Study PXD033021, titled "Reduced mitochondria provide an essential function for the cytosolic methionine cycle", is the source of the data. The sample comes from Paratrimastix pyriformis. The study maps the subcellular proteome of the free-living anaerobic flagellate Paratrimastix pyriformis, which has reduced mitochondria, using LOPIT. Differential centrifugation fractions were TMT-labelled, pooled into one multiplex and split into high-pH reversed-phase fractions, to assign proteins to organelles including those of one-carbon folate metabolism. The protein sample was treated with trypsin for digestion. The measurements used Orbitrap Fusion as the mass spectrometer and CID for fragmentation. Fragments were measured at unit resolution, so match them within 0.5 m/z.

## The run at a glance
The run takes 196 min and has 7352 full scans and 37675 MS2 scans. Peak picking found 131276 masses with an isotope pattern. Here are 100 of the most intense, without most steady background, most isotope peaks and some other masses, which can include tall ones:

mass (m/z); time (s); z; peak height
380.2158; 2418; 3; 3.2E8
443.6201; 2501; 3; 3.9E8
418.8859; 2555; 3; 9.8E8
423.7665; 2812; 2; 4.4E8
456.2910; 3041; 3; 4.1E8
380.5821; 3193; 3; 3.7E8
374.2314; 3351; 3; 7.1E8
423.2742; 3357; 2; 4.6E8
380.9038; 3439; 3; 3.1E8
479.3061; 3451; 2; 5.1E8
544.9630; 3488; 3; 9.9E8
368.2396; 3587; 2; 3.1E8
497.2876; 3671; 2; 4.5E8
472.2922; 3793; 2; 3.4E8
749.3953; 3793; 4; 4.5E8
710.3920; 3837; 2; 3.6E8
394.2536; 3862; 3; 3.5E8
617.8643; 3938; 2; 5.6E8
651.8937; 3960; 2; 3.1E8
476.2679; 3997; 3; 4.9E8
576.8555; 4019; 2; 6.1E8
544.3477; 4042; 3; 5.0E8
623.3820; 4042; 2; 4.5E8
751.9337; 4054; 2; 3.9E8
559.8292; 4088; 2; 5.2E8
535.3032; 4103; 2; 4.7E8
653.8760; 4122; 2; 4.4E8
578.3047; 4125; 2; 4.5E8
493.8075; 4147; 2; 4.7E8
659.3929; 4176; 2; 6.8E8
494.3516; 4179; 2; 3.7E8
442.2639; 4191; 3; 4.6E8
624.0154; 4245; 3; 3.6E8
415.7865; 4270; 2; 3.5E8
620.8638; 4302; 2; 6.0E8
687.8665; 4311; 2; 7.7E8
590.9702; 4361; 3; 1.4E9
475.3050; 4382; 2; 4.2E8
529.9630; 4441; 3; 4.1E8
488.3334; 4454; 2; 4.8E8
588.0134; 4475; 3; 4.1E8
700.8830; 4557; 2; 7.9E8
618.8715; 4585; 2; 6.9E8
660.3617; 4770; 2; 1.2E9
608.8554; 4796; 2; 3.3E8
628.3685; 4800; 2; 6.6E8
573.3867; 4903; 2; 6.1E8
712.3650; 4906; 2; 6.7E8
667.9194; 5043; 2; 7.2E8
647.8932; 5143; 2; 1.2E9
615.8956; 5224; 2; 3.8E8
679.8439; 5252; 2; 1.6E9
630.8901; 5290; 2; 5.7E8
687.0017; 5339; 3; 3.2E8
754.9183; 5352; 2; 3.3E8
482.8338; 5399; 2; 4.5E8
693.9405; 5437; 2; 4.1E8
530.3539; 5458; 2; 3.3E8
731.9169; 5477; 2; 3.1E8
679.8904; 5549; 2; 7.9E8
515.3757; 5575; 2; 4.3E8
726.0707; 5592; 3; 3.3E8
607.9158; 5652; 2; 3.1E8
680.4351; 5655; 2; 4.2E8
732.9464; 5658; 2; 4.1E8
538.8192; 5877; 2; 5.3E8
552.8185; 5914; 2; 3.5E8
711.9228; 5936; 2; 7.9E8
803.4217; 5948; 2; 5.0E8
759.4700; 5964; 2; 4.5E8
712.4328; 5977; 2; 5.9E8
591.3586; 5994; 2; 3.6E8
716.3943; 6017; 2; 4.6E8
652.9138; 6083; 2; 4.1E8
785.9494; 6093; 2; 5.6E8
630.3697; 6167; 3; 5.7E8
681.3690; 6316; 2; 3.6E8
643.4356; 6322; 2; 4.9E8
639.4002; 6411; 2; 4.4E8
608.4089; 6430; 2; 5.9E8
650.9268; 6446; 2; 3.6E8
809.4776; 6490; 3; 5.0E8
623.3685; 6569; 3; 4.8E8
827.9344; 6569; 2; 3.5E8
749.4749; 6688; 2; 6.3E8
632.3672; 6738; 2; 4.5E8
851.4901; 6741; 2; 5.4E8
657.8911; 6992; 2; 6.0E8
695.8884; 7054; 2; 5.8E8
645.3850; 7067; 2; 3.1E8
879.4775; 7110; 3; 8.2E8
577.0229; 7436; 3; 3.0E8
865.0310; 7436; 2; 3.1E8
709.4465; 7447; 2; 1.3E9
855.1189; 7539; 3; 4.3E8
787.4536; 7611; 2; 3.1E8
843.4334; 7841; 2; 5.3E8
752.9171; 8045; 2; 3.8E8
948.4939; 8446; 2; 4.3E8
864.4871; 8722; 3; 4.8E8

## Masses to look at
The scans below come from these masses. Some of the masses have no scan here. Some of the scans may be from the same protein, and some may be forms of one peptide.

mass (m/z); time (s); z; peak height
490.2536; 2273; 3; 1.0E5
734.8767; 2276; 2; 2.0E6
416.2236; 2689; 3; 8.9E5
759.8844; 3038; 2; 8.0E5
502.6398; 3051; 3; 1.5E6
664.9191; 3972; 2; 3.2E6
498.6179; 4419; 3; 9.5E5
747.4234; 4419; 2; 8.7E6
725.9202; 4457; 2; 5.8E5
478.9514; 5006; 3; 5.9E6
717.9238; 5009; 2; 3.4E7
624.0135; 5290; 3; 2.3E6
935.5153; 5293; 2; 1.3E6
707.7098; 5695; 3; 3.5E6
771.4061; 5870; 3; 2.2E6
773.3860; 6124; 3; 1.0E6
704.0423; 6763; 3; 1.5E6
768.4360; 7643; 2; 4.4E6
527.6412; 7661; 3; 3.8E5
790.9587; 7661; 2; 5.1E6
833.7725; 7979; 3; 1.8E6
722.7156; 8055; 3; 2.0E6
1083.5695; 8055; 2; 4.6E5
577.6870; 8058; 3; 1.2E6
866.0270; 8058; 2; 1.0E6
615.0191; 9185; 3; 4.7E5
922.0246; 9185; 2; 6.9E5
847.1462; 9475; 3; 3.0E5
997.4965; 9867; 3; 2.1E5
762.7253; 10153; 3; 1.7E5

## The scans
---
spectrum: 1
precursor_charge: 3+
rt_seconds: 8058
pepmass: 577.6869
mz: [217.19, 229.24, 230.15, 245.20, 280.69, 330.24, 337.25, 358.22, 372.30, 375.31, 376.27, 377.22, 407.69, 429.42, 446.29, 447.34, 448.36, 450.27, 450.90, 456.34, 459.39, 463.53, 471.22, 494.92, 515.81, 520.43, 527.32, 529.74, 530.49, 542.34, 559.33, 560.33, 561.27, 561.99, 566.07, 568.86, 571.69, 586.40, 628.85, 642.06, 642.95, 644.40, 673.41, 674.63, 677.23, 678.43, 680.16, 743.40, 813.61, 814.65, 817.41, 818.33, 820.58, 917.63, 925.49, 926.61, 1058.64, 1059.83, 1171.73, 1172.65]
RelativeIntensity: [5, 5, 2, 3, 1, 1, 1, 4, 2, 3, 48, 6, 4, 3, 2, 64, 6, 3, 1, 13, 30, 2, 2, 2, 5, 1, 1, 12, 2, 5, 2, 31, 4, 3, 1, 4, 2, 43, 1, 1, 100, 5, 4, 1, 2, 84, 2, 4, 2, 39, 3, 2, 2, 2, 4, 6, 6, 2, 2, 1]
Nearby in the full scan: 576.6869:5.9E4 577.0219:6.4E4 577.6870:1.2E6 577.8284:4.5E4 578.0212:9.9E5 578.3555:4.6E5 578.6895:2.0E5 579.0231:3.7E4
Peaks accounted for:
y1 +K(+229.16)	376.27
y2 +A	447.34
y3 +I	560.33
y4 +L	673.41
y6 +PF	917.63
y6 2+	459.39
y7 2+ +A	494.92
b4	644.40
b5 +V	743.40
b6 +A	814.65
b6 2+	407.69
b7 2+ +P	456.34
b8 +F	1058.64
b8 2+	529.74
b9 +L	1171.73
b9 2+	586.40
b10 2+ +I	642.95
b11 2+ +A	678.43
y1-H2O	358.22
y2-H2O	429.42
y3-H2O	542.34
y1 13C	377.22
y2 13C	448.36
y3 13C	561.27
b8 13C	1059.83
b9 13C	1172.65
Call: (+229.16)-VAEDVAPFLIAK(+229.16)
Estimated confidence: 99%

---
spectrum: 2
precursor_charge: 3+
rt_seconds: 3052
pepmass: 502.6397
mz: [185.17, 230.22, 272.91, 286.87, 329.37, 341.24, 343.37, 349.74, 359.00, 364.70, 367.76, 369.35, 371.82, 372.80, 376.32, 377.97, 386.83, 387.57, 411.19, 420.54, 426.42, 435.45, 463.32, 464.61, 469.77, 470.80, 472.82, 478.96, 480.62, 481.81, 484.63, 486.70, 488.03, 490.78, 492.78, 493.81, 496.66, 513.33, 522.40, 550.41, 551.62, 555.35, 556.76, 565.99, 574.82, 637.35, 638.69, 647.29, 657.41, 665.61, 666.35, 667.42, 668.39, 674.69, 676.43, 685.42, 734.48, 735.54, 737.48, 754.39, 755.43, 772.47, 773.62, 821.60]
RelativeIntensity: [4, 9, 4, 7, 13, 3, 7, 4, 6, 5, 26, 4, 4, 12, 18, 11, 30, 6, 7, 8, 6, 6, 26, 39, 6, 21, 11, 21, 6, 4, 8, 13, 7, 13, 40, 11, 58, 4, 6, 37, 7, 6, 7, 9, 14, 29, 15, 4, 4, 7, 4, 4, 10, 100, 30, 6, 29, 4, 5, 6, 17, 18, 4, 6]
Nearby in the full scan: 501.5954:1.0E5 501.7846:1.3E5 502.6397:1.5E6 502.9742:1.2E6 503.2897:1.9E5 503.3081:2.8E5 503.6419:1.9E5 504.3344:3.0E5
Peaks accounted for:
y1 +K(+229.16)	376.32
y2 +S	463.32
y3 +S	550.41
y4 +S	637.35
y5 +P	734.48
y5 2+	367.76
y6 +S	821.60
b4	685.42
b5 +S	772.47
b5 2+	386.83
b6 2+ +P	435.45
b7 2+ +S	478.96
b8 2+ +S	522.40
b9 2+ +S	565.99
b3-NH3	555.35
b4-H2O	667.42
b4-NH3	668.39
b5-H2O 2+	377.97
parent-H2O 3+	496.66
y5 13C	735.54
b5 13C	773.62
Call: (+229.16)-RVSISPSSSK(+229.16)
Estimated confidence: 99%

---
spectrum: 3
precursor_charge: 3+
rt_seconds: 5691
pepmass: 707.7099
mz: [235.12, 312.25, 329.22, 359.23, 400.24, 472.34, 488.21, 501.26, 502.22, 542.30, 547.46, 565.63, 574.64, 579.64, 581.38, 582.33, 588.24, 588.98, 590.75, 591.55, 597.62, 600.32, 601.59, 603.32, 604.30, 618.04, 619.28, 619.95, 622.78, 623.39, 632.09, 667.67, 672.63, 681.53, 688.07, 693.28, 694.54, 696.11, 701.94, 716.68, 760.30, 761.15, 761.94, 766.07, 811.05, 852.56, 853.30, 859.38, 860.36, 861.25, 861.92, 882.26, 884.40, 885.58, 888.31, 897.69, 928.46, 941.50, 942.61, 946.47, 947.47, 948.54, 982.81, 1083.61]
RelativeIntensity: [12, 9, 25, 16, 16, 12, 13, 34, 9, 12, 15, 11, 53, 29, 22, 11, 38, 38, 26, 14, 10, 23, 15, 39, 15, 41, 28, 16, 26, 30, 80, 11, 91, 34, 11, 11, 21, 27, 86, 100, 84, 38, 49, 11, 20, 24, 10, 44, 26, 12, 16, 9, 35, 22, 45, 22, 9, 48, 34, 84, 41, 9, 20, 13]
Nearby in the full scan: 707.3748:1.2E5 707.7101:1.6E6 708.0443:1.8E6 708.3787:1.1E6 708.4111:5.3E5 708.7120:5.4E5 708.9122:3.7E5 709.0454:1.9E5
Peaks accounted for:
y3 +PGR	329.22
y4 +A	400.24
y5 +T	501.26
y6 +V	600.32
y7 +C(+57.02)	760.30
y8 +V	859.38
y9 +S	946.47
y10 +H	1083.61
y10 2+	542.30
y11 2+ +P	590.75
y17 2+	882.26
b1 +(+229.16)-E	359.23
b2 +I	472.34
b3 +M	603.32
b6 +LPA	884.40
b7 +G	941.50
b10 2+ +PHS	632.09
b11 2+ +V	681.53
b13 2+ +C(+57.02)V	811.05
b14 2+ +T	861.92
y9-H2O	928.46
b10-H2O 2+	622.78
b14-H2O 2+	852.56
b9 2+ or y17 3+	588.24
parent-H2O 3+	701.94
y5 13C	502.22
b3 13C	604.30
y7 13C	761.15
y8 13C	860.36
b6 13C	885.58
b7 13C	942.61
y9 13C	947.47
Call: (+229.16)-EIMLPAGPHSVC(+57.02)VTAPGR
Estimated confidence: 99%

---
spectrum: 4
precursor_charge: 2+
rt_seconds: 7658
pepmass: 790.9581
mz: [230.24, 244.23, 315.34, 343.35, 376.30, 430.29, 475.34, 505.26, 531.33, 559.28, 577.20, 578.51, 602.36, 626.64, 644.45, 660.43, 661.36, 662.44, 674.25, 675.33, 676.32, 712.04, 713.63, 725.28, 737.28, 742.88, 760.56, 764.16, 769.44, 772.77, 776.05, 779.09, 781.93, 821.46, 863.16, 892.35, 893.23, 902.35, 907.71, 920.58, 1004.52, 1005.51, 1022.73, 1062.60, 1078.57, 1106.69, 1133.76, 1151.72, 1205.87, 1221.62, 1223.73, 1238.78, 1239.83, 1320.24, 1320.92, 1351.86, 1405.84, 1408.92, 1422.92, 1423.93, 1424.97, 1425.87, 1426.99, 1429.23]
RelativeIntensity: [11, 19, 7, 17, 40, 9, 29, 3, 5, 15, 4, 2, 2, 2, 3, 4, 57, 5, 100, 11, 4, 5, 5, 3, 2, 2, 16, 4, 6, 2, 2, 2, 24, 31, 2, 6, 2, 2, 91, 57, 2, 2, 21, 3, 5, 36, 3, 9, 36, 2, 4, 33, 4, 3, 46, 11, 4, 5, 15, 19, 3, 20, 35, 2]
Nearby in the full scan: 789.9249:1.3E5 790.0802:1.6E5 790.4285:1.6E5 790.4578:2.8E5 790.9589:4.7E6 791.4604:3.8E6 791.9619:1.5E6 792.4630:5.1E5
Peaks accounted for:
y1 +K(+229.16)	376.30
y2 +V	475.34
y3 +W	661.36
y4 +V	760.56
y5 +F	907.71
y6 +D	1022.73
y7 +E	1151.72
y8 +S	1238.78
b1 +(+229.16)-L	343.35
b2 +S	430.29
b3 +E	559.28
b4 +D	674.25
b5 +F	821.46
b6 +V	920.58
b7 +W	1106.69
b8 +V	1205.87
y3-NH3	644.45
y6-H2O	1004.52
y7-H2O	1133.76
a1	315.34
a3	531.33
a7	1078.57
parent-H2O 2+	781.93
y3 13C	662.44
b4 13C	675.33
y8 13C	1239.83
Call: (+229.16)-LSEDFVWVK(+229.16)
Estimated confidence: 99%

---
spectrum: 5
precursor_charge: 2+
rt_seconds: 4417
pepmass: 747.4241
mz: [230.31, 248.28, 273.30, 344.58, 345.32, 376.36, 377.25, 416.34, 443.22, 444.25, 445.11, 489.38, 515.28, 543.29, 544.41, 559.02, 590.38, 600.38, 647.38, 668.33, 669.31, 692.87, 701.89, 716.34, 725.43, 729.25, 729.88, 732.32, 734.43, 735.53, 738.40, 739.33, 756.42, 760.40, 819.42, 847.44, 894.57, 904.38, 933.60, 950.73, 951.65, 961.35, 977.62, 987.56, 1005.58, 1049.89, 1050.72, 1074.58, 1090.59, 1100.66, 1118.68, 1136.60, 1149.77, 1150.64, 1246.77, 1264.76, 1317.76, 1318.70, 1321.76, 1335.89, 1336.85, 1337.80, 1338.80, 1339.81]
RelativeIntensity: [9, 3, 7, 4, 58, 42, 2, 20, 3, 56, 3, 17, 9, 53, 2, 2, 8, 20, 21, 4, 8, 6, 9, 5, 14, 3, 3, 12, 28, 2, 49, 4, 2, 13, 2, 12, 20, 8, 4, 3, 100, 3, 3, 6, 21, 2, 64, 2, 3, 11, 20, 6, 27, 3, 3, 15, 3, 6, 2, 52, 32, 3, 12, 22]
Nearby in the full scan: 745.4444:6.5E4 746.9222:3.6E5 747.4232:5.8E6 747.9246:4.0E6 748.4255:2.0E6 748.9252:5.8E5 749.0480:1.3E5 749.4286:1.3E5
Peaks accounted for:
y1 +K(+229.16)	376.36
y2 +I	489.38
y3 +T	590.38
y4 +G	647.38
y5 +S	734.43
y6 +C(+57.02)	894.57
y7 +G	951.65
y8 +V	1050.72
y9 +V	1149.77
b1 +(+229.16)-D	345.32
b2 +V	444.25
b3 +V	543.29
b4 +G	600.38
b5 +C(+57.02)	760.40
b6 +S	847.44
b7 +G	904.38
b8 +T	1005.58
b9 +I	1118.68
y7-H2O	933.60
b8-H2O	987.56
b9-H2O	1100.66
a2	416.34
a3	515.28
a6	819.42
a8	977.62
a9	1090.59
parent-H2O 2+	738.40
y1 13C	377.25
b2 13C	445.11
b3 13C	544.41
y5 13C	735.53
y9 13C	1150.64
Call: (+229.16)-DVVGC(+57.02)SGTIK(+229.16)
Estimated confidence: 99%

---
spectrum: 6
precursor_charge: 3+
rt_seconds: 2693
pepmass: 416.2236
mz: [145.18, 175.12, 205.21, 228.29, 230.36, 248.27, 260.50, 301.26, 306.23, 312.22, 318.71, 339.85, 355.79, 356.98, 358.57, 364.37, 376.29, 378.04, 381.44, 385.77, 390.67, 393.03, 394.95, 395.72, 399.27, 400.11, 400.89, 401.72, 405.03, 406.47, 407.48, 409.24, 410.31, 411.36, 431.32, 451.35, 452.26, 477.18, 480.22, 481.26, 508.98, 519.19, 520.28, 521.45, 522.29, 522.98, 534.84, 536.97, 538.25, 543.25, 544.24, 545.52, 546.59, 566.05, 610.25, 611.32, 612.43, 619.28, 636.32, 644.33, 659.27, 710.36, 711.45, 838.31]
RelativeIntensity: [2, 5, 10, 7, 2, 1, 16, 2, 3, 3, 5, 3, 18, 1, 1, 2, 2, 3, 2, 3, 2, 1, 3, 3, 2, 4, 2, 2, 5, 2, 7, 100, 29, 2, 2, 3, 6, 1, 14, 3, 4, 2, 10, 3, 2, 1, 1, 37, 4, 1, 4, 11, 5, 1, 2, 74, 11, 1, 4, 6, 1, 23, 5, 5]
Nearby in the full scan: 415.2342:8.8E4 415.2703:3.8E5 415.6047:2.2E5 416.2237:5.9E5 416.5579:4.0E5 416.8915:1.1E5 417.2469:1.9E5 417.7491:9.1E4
Peaks accounted for:
y1 +R	175.12
y2 +H	312.22
y3 +P	409.24
y3 2+	205.21
y5 +VQ	636.32
y5 2+	318.71
b2 +(+229.16)-SY	480.22
b3 +M	611.32
b4 +V	710.36
b4 2+	355.79
b7 2+ +QPH	536.97
y4-NH3	520.28
a2	452.26
y3 13C	410.31
b2 13C	481.26
y4-NH3 13C	521.45
b3 13C	612.43
b4 13C	711.45
Call: (+229.16)-SYMVQPHR
Estimated confidence: 99%

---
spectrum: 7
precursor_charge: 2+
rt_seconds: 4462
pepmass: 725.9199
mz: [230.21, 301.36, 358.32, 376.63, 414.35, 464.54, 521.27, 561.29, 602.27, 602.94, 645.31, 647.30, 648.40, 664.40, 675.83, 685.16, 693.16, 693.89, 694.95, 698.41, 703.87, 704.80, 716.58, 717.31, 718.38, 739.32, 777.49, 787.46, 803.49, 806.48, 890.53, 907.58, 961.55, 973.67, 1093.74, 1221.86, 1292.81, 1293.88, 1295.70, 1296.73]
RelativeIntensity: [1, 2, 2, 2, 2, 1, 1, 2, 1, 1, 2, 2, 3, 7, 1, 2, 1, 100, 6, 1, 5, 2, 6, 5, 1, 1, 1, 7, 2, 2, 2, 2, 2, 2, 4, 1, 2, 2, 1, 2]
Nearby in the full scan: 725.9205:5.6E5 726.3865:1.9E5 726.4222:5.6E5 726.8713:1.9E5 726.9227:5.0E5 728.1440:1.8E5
Peaks accounted for:
y4	648.40
b5	803.49
y1-H2O	358.32
Call: (+229.16)-AIM(+15.99)LESGQK(+229.16)
Estimated confidence: 90%

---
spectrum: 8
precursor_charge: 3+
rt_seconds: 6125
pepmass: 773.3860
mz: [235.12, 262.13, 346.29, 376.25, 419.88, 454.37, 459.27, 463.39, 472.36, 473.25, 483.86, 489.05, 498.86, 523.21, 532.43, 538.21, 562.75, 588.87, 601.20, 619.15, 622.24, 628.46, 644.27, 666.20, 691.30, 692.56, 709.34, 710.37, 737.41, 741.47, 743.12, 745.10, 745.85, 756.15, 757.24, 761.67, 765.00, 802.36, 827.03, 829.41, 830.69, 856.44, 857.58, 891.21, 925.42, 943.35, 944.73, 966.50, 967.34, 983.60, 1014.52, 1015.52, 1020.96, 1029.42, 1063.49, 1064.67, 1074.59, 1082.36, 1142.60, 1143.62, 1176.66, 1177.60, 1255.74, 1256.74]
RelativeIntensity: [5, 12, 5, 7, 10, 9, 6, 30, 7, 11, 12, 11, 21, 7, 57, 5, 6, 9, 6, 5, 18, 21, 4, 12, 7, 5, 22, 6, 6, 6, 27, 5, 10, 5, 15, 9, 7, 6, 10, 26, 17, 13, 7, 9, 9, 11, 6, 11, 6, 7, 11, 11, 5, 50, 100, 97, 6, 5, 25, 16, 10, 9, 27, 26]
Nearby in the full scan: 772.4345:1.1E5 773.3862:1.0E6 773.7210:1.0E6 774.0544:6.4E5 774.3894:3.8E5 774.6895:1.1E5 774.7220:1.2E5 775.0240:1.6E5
Peaks accounted for:
y2 +SR	262.13
y4 +FE	538.21
y5 +Q	666.20
y6 +Y	829.41
y7 2+ +H	483.86
y8 +P	1063.49
y8 2+	532.43
y9 +L	1176.66
y9 2+	588.87
b3 +(+229.16)-TGA	459.27
b4 +Y	622.24
b5 +S	709.34
b6 +F	856.44
b7 +S	943.35
b8 +A	1014.52
b9 +Q	1142.60
b10 +L	1255.74
b10 2+	628.46
b12 2+ +PH	745.85
b13 2+ +Y	827.03
b14 2+ +Q	891.21
b16 2+ +FE	1029.42
b5-H2O	691.30
b7-H2O	925.42
b9-H2O 2+	562.75
b5 13C	710.37
b6 13C	857.58
b9 13C	1143.62
y9 13C	1177.60
b10 13C	1256.74
Call: (+229.16)-TGAYSFSAQLPHYQFESR
Estimated confidence: 99%

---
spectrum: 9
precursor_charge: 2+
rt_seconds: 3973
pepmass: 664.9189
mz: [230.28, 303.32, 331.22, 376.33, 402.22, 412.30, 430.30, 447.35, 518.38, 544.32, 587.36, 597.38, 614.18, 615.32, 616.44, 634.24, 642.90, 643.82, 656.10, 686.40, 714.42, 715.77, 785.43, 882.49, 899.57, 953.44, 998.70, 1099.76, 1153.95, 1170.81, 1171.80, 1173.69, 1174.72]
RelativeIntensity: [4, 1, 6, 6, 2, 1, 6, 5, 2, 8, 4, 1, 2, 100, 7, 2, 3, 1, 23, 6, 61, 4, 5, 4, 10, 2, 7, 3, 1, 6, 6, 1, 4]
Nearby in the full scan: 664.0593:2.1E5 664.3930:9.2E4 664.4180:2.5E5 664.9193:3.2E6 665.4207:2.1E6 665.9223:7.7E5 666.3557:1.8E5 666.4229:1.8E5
Peaks accounted for:
y1 +K(+229.16)	376.33
y2 +A	447.35
y3 +A	518.38
y5 +VP	714.42
y6 +A	785.43
y7 +N	899.57
y8 +V	998.70
b1 +(+229.16)-T	331.22
b3 +VN	544.32
b8	953.44
b2-H2O	412.30
a4	587.36
a5	686.40
y4 or b4	615.32
parent-H2O 2+	656.10
Call: (+229.16)-TVNAVPAAK(+229.16)
Estimated confidence: 99%

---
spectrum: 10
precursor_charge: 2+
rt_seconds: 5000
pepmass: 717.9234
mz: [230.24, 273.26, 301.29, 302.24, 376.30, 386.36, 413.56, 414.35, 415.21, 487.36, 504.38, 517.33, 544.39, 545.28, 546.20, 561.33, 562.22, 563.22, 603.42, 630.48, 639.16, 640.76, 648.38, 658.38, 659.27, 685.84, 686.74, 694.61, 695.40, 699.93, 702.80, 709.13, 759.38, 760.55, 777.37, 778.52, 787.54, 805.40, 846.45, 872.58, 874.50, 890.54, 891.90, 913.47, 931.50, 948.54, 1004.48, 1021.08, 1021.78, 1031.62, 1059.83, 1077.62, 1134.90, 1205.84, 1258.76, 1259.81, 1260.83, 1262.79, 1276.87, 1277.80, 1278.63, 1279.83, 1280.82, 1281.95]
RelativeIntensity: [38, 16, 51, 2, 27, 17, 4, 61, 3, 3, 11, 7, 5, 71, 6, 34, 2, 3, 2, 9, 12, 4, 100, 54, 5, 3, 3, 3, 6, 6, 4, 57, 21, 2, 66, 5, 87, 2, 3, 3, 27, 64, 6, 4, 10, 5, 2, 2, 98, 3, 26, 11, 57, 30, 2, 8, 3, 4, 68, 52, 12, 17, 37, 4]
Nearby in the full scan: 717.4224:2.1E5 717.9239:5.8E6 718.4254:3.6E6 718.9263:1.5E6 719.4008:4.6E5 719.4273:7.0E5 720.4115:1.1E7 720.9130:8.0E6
Peaks accounted for:
y1 +K(+229.16)	376.30
y2 +Q	504.38
y3 +G	561.33
y4 +S	648.38
y5 +E	777.37
y6 +L	890.54
y7 +M	1021.78
y8 +I	1134.90
b1 +(+229.16)-A	301.29
b2 +I	414.35
b3 +M	545.28
b4 +L	658.38
b5 +E	787.54
b6 +S	874.50
b7 +G	931.50
b8 +Q	1059.83
y2-NH3	487.36
y3-NH3	544.39
y6-H2O	872.58
y7-NH3	1004.48
b7-H2O	913.47
a1	273.26
a2	386.36
a3	517.33
a6	846.45
a8	1031.62
y4-H2O or a4	630.48
y5-H2O or a5	759.38
parent-H2O 2+	709.13
b2 13C	415.21
b3 13C	546.20
y3 13C	562.22
b4 13C	659.27
y5 13C	778.52
Call: (+229.16)-AIMLESGQK(+229.16)
Estimated confidence: 99%

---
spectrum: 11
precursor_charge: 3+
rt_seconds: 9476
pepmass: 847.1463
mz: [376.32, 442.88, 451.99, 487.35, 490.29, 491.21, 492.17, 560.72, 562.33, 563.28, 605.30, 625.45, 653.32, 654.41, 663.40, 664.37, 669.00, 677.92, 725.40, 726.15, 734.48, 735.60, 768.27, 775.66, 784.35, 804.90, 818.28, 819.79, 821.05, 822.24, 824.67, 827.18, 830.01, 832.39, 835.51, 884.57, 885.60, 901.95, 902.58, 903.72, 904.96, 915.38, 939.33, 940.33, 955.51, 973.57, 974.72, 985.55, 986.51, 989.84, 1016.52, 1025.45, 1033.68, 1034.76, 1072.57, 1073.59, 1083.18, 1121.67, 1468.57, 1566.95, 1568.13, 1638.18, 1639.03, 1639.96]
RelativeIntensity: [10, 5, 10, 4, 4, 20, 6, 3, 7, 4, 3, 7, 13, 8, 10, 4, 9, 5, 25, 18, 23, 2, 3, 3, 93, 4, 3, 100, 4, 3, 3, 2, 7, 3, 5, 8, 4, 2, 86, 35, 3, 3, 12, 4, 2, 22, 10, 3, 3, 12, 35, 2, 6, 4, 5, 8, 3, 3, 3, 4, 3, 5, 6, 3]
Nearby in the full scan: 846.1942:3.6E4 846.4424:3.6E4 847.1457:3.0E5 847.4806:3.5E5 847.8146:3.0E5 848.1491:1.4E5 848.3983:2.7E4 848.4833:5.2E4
Peaks accounted for:
y1 +K(+229.16)	376.32
y2 +D	491.21
y3 +A	562.33
y4 +T	663.40
y5 +A	734.48
y7 +PA	902.58
y7 2+	451.99
y8 +A	973.57
y8 2+	487.35
y9 +V	1072.57
b2 +(+229.16)-LF	490.29
b3 +Y	653.32
b7	1033.68
b10 2+ +SFS	677.92
b12 +LV	1566.95
b12 2+	784.35
b13 2+ +A	819.79
b16 2+ +PAA	939.33
b17 2+ +T	989.84
y7-H2O	884.57
y8-H2O	955.51
b10-H2O 2+	669.00
b11-H2O 2+	725.40
b19-H2O 2+	1073.59
a3	625.45
y2 13C	492.17
y4 13C	664.37
y5 13C	735.60
y8 13C	974.72
b7 13C	1034.76
b12 13C	1568.13
Call: (+229.16)-LFYPPSVSFSLVAPAATADK(+229.16)
Estimated confidence: 99%

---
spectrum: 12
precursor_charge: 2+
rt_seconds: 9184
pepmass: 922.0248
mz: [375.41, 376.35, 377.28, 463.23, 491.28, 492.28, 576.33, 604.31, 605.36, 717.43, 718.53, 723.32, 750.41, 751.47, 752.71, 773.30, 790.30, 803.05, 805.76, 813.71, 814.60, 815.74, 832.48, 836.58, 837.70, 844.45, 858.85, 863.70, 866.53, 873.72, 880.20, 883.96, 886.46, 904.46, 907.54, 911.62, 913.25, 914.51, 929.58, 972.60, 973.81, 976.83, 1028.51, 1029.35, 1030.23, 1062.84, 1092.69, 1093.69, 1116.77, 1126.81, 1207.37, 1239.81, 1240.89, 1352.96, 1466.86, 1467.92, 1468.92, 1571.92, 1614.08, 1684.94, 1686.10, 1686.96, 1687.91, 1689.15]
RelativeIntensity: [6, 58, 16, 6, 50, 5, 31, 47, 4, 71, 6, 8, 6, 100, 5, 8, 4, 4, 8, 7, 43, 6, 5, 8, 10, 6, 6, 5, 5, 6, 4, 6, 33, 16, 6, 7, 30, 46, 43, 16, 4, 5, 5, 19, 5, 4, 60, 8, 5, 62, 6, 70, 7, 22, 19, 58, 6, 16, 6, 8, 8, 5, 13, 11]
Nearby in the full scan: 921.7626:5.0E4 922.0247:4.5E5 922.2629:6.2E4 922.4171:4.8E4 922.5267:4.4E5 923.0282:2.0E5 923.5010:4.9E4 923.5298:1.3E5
Peaks accounted for:
y1 +K(+229.16)	376.35
y4 +LID	717.43
y5 +D	832.48
y6 +P	929.58
y7 +Y	1092.69
y8 +F	1239.81
y10 +NI	1466.86
b4	751.47
b5 +Y	914.51
b7 +PD	1126.81
b10 +LID	1467.92
y6-H2O	911.62
a2	463.23
a3	576.33
a4	723.32
y2 or b2	491.28
b3 or y3	604.31
y9 or b9	1352.96
parent-H2O 2+	913.25
y4 13C	718.53
y7 13C	1093.69
y8 13C	1240.89
b10 13C	1468.92
Call: (+229.16)-FNIFYPDLIDK(+229.16)
Estimated confidence: 99%

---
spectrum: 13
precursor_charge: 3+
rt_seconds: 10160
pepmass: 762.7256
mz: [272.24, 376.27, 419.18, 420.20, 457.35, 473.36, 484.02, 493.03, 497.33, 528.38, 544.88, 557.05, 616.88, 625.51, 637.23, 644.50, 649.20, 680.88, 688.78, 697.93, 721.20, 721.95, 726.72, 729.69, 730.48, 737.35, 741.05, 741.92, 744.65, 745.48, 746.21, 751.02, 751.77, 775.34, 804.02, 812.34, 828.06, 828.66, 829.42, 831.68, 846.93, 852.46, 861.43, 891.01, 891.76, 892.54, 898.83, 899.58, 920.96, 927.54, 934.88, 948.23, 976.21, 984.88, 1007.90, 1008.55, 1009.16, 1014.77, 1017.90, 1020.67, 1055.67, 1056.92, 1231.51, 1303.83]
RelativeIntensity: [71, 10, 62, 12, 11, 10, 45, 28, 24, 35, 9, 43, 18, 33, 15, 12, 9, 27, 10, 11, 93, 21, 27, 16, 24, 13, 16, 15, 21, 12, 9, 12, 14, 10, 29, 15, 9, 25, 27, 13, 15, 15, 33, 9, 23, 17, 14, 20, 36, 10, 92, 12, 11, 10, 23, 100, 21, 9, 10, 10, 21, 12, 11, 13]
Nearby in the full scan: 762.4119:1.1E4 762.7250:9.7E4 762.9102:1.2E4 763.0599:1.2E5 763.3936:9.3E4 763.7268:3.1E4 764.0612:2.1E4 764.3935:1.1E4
Peaks accounted for:
y2 +PR	272.24
y3 +F	419.18
y7	927.54
y10 +GC(+57.02)S	1231.51
y15 2+	846.93
b3 +(+229.16)-GPL	497.33
b6 +PFA	812.34
b9 +TAA	1055.67
b9 2+	528.38
b10 2+ +G	557.05
b11 2+ +C(+57.02)	637.23
b16 2+	934.88
b17 2+ +F	1007.90
b18 2+ +P	1056.92
b13-H2O 2+	721.20
y3 13C	420.20
Call: (+229.16)-GPLPFATAAGC(+57.02)SVFDFFPR
Estimated confidence: 99%

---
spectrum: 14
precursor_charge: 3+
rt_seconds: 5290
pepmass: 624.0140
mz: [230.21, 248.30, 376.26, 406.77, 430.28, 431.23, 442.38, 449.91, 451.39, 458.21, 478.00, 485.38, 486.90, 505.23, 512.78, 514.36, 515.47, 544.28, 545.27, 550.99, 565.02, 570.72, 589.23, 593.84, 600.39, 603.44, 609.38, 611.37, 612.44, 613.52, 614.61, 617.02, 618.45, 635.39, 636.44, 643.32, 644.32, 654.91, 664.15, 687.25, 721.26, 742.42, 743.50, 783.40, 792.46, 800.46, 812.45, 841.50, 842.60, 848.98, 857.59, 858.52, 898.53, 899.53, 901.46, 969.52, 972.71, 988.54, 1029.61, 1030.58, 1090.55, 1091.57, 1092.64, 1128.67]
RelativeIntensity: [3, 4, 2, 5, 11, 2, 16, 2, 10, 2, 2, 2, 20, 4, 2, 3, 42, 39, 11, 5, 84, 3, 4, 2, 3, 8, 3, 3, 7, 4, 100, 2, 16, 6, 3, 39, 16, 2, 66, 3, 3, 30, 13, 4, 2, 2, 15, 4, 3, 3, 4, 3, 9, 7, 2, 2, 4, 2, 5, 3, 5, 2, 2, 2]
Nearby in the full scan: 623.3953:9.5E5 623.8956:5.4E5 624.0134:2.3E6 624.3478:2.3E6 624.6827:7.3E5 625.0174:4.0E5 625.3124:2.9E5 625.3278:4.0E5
Peaks accounted for:
y4	430.28
y5 +N	544.28
y6 +V	643.32
y7 +V	742.42
y8 +V	841.50
y9 +G	898.53
y10 +A	969.52
y10 2+	485.38
b4	600.39
b7 +ETA	901.46
b7 2+	451.39
b8 2+ +A	486.90
b9 +G	1029.61
b9 2+	515.47
b10 +V	1128.67
b10 2+	565.02
b11 2+ +V	614.61
b12 2+ +V	664.15
b6-H2O	812.45
b12-H2O 2+	654.91
parent-H2O 3+	618.45
y4 13C	431.23
y5 13C	545.27
y6 13C	644.32
y7 13C	743.50
y8 13C	842.60
y9 13C	899.53
b9 13C	1030.58
Call: (+229.16)-VAAEETAAGVVVNPASR
Estimated confidence: 99%

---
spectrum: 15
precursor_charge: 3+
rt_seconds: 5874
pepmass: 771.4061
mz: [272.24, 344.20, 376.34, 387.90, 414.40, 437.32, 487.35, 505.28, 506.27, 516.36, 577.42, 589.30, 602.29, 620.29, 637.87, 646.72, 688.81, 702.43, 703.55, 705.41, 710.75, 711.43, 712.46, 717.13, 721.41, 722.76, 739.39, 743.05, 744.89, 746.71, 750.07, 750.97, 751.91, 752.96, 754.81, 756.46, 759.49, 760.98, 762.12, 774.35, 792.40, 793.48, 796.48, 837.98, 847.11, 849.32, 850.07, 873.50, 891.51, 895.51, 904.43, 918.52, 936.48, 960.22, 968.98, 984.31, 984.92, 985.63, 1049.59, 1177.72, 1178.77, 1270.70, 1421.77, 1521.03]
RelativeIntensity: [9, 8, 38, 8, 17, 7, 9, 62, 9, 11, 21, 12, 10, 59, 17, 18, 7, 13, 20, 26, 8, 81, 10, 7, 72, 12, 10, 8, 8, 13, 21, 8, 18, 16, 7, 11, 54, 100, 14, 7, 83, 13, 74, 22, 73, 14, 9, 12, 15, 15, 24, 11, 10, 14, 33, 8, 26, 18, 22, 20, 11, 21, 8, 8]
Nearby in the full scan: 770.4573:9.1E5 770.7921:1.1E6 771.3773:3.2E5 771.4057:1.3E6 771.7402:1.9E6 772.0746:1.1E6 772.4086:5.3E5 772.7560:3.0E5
Peaks accounted for:
y1 +K(+229.16)	376.34
y2 +E	505.28
y3 +D	620.29
y4 +T	721.41
y5 +A	792.40
y6 +V	891.51
y10 2+	688.81
b2 +(+229.16)-AL	414.40
b3 +Y	577.42
b4 +Q	705.41
b7 +GSS	936.48
b8 +L	1049.59
b9 +Q	1177.72
b9 2+	589.30
b10 2+ +D	646.72
b11 +E	1421.77
b11 2+	711.43
b12 2+ +V	760.98
b13 2+ +A	796.48
b14 2+ +T	847.11
b15 2+ +D	904.43
b16 2+ +E	968.98
y2-H2O	487.35
y3-H2O	602.29
y5-H2O	774.35
y6-H2O	873.50
y6-H2O 2+	437.32
b7-H2O	918.52
b8-H2O 2+	516.36
b10-H2O 2+	637.87
b11-H2O 2+	702.43
b12-H2O 2+	751.91
b14-H2O 2+	837.98
b15-H2O 2+	895.51
b16-H2O 2+	960.22
y2 13C	506.27
y5 13C	793.48
b9 13C	1178.77
Call: (+229.16)-ALYQGSSLQDEVATDEK(+229.16)
Estimated confidence: 99%

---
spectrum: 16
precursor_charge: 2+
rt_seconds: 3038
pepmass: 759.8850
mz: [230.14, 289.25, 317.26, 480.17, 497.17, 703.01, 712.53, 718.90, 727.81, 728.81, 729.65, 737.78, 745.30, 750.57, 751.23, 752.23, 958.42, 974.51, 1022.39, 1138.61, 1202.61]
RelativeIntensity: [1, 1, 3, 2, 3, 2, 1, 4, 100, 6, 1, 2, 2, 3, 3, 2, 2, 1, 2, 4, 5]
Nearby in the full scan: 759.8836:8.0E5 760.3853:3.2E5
Peaks accounted for:
y4	497.17
y10	1202.61
b1 +(+229.16)-S	317.26
b7	1022.39
a1	289.25
Call: (+229.16)-SPMQTTM(+15.99)PPQR
Estimated confidence: 80%
Runners-up: (+229.16)-SPM(+15.99)QTTMPPQR - 5%
The fragments leave the site open.

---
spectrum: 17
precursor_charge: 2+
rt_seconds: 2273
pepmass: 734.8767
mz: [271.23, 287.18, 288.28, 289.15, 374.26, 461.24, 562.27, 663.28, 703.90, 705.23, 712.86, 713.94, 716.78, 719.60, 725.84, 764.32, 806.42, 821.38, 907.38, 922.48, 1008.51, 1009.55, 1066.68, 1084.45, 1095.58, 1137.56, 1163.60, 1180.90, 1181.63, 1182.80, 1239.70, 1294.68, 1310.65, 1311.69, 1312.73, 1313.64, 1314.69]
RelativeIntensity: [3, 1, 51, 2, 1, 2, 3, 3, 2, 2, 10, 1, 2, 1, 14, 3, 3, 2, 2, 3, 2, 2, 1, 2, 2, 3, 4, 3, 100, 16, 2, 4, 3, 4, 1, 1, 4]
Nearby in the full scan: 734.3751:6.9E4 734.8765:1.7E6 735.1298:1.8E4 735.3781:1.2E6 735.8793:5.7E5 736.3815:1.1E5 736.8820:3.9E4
Peaks accounted for:
y2 +IR	288.28
y8	806.42
b1 +(+229.16)-G	287.18
b2 +S	374.26
b3 +S	461.24
b4 +T	562.27
b5 +T	663.28
b6 +T	764.32
b7 +G	821.38
b8 +T	922.48
b9 +S	1009.55
b11 +GD	1181.63
b12 +I	1294.68
y2-NH3	271.23
b11-H2O	1163.60
parent-H2O 2+	725.84
b11 13C	1182.80
Call: (+229.16)-GSSTTTGTSGDIR
Estimated confidence: 99%

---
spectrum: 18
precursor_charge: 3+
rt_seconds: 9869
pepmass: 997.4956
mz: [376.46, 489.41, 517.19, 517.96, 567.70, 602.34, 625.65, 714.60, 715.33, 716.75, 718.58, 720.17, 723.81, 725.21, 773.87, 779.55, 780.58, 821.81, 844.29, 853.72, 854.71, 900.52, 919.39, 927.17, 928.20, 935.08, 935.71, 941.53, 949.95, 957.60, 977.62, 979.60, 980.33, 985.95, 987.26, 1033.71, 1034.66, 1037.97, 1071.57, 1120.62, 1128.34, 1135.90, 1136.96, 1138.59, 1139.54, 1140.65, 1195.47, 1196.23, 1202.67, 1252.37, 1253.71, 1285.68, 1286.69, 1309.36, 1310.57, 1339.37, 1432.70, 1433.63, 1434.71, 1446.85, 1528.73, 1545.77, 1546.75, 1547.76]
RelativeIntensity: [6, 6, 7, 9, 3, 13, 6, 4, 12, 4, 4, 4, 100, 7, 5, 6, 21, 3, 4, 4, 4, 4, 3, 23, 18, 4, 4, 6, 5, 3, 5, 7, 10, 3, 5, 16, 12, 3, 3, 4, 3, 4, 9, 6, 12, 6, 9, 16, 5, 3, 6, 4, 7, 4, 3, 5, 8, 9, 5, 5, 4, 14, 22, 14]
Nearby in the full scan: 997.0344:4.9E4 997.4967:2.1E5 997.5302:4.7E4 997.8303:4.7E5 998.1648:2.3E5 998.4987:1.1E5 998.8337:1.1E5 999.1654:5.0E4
Peaks accounted for:
y1 +K(+229.16)	376.46
y2 +L	489.41
y7	1033.71
y11 2+	723.81
y13 2+ +FL	853.72
y14 2+ +F	927.17
b10	1138.59
b11 +F	1285.68
b12 +F	1432.70
b13 +L	1545.77
b17 2+	979.60
b21 2+	1195.47
b8-H2O	900.52
y7 13C	1034.66
Call: ESVEC(+57.02)DPTGYFFLPVDTPGNYILK(+229.16)
Estimated confidence: 90%

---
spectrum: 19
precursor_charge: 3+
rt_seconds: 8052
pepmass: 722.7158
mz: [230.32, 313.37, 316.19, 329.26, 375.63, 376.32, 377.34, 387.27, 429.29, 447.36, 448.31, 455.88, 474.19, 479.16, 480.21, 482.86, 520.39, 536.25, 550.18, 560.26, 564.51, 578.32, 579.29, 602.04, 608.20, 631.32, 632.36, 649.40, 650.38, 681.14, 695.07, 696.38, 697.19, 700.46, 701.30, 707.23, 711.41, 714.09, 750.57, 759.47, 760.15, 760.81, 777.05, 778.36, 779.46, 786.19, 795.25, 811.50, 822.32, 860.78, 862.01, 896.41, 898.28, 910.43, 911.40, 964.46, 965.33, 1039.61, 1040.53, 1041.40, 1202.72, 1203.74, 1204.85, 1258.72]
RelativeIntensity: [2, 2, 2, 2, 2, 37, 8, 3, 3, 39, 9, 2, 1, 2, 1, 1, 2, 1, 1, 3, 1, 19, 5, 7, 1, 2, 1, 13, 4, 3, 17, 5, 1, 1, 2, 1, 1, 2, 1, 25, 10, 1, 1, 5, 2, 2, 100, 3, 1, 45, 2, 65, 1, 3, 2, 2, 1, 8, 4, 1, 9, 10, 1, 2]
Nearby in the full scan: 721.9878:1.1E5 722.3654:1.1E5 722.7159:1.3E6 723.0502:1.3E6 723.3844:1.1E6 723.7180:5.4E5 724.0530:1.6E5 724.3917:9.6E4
Peaks accounted for:
y1 +K(+229.16)	376.32
y2 +A	447.36
y3 +M	578.32
y4 +A	649.40
y5 +E	778.36
b6	696.38
b7 +D	811.50
b9 +VE	1039.61
b9 2+	520.39
b10 +Y	1202.72
b10 2+	602.04
b11 2+ +W	695.07
b12 2+ +E	759.47
b13 2+ +A	795.25
b14 2+ +M	860.78
b15 2+ +A	896.41
y2-H2O	429.29
y3-H2O	560.26
y1 13C	377.34
y2 13C	448.31
y4 13C	650.38
b6 13C	697.19
y5 13C	779.46
b9 13C	1040.53
Call: (+229.16)-VGGPGVDVEYWEAMAK(+229.16)
Estimated confidence: 99%

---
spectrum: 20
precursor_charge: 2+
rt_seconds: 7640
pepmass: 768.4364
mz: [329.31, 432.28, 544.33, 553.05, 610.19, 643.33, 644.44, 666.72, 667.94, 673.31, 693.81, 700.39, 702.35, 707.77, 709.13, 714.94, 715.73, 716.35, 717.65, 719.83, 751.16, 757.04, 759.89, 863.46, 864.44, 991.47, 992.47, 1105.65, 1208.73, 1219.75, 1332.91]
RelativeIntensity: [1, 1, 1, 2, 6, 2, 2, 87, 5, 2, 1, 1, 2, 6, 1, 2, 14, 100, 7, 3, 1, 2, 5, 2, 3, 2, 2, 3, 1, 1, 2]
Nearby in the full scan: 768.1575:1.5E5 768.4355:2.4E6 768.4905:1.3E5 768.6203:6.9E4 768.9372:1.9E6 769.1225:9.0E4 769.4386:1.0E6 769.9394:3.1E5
Peaks accounted for:
y4	432.28
y6 +QL	673.31
y9 +VGY	992.47
b4	643.33
b5 +G	700.39
b6 +Y	863.46
b7 +Q	991.47
Call: (+229.16)-VSQVGYQLNLVS
Estimated confidence: 90%

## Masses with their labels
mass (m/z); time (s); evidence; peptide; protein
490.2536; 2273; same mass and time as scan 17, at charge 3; (+229.16)-GSSTTTGTSGDIR; Nodal modulator 3 (A0ABQ8UQM5)
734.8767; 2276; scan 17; (+229.16)-GSSTTTGTSGDIR; Nodal modulator 3 (A0ABQ8UQM5)
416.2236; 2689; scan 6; (+229.16)-SYMVQPHR; Nodal modulator 3 (A0ABQ8UQM5)
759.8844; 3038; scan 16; (+229.16)-SPMQTTM(+15.99)PPQR (site uncertain); Nodal modulator 3 (A0ABQ8UQM5)
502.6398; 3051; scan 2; (+229.16)-RVSISPSSSK(+229.16); Nodal modulator 3 (A0ABQ8UQM5)
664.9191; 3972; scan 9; (+229.16)-TVNAVPAAK(+229.16); Nodal modulator 3 (A0ABQ8UQM5)
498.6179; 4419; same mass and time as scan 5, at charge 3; (+229.16)-DVVGC(+57.02)SGTIK(+229.16); Nodal modulator 3 (A0ABQ8UQM5)
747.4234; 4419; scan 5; (+229.16)-DVVGC(+57.02)SGTIK(+229.16); Nodal modulator 3 (A0ABQ8UQM5)
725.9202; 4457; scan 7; (+229.16)-AIM(+15.99)LESGQK(+229.16); Nodal modulator 3 (A0ABQ8UQM5)
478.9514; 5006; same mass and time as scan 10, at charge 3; (+229.16)-AIMLESGQK(+229.16); Nodal modulator 3 (A0ABQ8UQM5)
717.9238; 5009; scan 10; (+229.16)-AIMLESGQK(+229.16); Nodal modulator 3 (A0ABQ8UQM5)
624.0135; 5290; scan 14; (+229.16)-VAAEETAAGVVVNPASR; Nodal modulator 3 (A0ABQ8UQM5)
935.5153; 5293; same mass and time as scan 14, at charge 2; (+229.16)-VAAEETAAGVVVNPASR; Nodal modulator 3 (A0ABQ8UQM5)
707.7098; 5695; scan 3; (+229.16)-EIMLPAGPHSVC(+57.02)VTAPGR; Nodal modulator 3 (A0ABQ8UQM5)
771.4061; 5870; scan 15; (+229.16)-ALYQGSSLQDEVATDEK(+229.16); Nodal modulator 3 (A0ABQ8UQM5)
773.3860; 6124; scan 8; (+229.16)-TGAYSFSAQLPHYQFESR; Nodal modulator 3 (A0ABQ8UQM5)
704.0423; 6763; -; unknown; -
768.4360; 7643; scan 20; (+229.16)-VSQVGYQLNLVS; Nodal modulator 3 (A0ABQ8UQM5)
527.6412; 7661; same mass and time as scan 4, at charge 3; (+229.16)-LSEDFVWVK(+229.16); Splicing factor Cactin (A0ABQ8UEU6)
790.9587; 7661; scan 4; (+229.16)-LSEDFVWVK(+229.16); Splicing factor Cactin (A0ABQ8UEU6)
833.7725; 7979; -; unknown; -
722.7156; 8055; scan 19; (+229.16)-VGGPGVDVEYWEAMAK(+229.16); Splicing factor Cactin (A0ABQ8UEU6)
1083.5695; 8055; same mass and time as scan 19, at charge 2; (+229.16)-VGGPGVDVEYWEAMAK(+229.16); Splicing factor Cactin (A0ABQ8UEU6)
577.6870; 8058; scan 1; (+229.16)-VAEDVAPFLIAK(+229.16); Nodal modulator 3 (A0ABQ8UQM5)
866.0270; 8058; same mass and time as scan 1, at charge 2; (+229.16)-VAEDVAPFLIAK(+229.16); Nodal modulator 3 (A0ABQ8UQM5)
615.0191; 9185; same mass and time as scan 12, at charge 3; (+229.16)-FNIFYPDLIDK(+229.16); Splicing factor Cactin (A0ABQ8UEU6)
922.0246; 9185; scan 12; (+229.16)-FNIFYPDLIDK(+229.16); Splicing factor Cactin (A0ABQ8UEU6)
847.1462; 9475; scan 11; (+229.16)-LFYPPSVSFSLVAPAATADK(+229.16); Nodal modulator 3 (A0ABQ8UQM5)
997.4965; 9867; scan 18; ESVEC(+57.02)DPTGYFFLPVDTPGNYILK(+229.16); Nodal modulator 3 (A0ABQ8UQM5)
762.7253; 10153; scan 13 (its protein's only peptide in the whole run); (+229.16)-GPLPFATAAGC(+57.02)SVFDFFPR; Uncharacterized protein (A0ABQ8UAP0) (rests on one peptide)

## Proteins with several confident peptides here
- Scans 1, 2, 3, 5, 6, 7, 8, 9, 10, 11, 14, 15, 16, 17, 18 and 20: 15 peptides of Nodal modulator 3 (PAPYR_3891, A0ABQ8UQM5). These scans cover residues 27-36, 69-92, 279-286, 361-388, 413-421, 448-464, 560-571, 588-605, 719-738, 941-957, 977-987, 1017-1025, 1053-1064 and 1194-1206 of its 1213 residues.
- Scans 4, 12 and 19: 3 peptides of Splicing factor Cactin (PAPYR_9748, A0ABQ8UEU6). These scans cover residues 61-69, 325-340 and 553-563 of its 633 residues.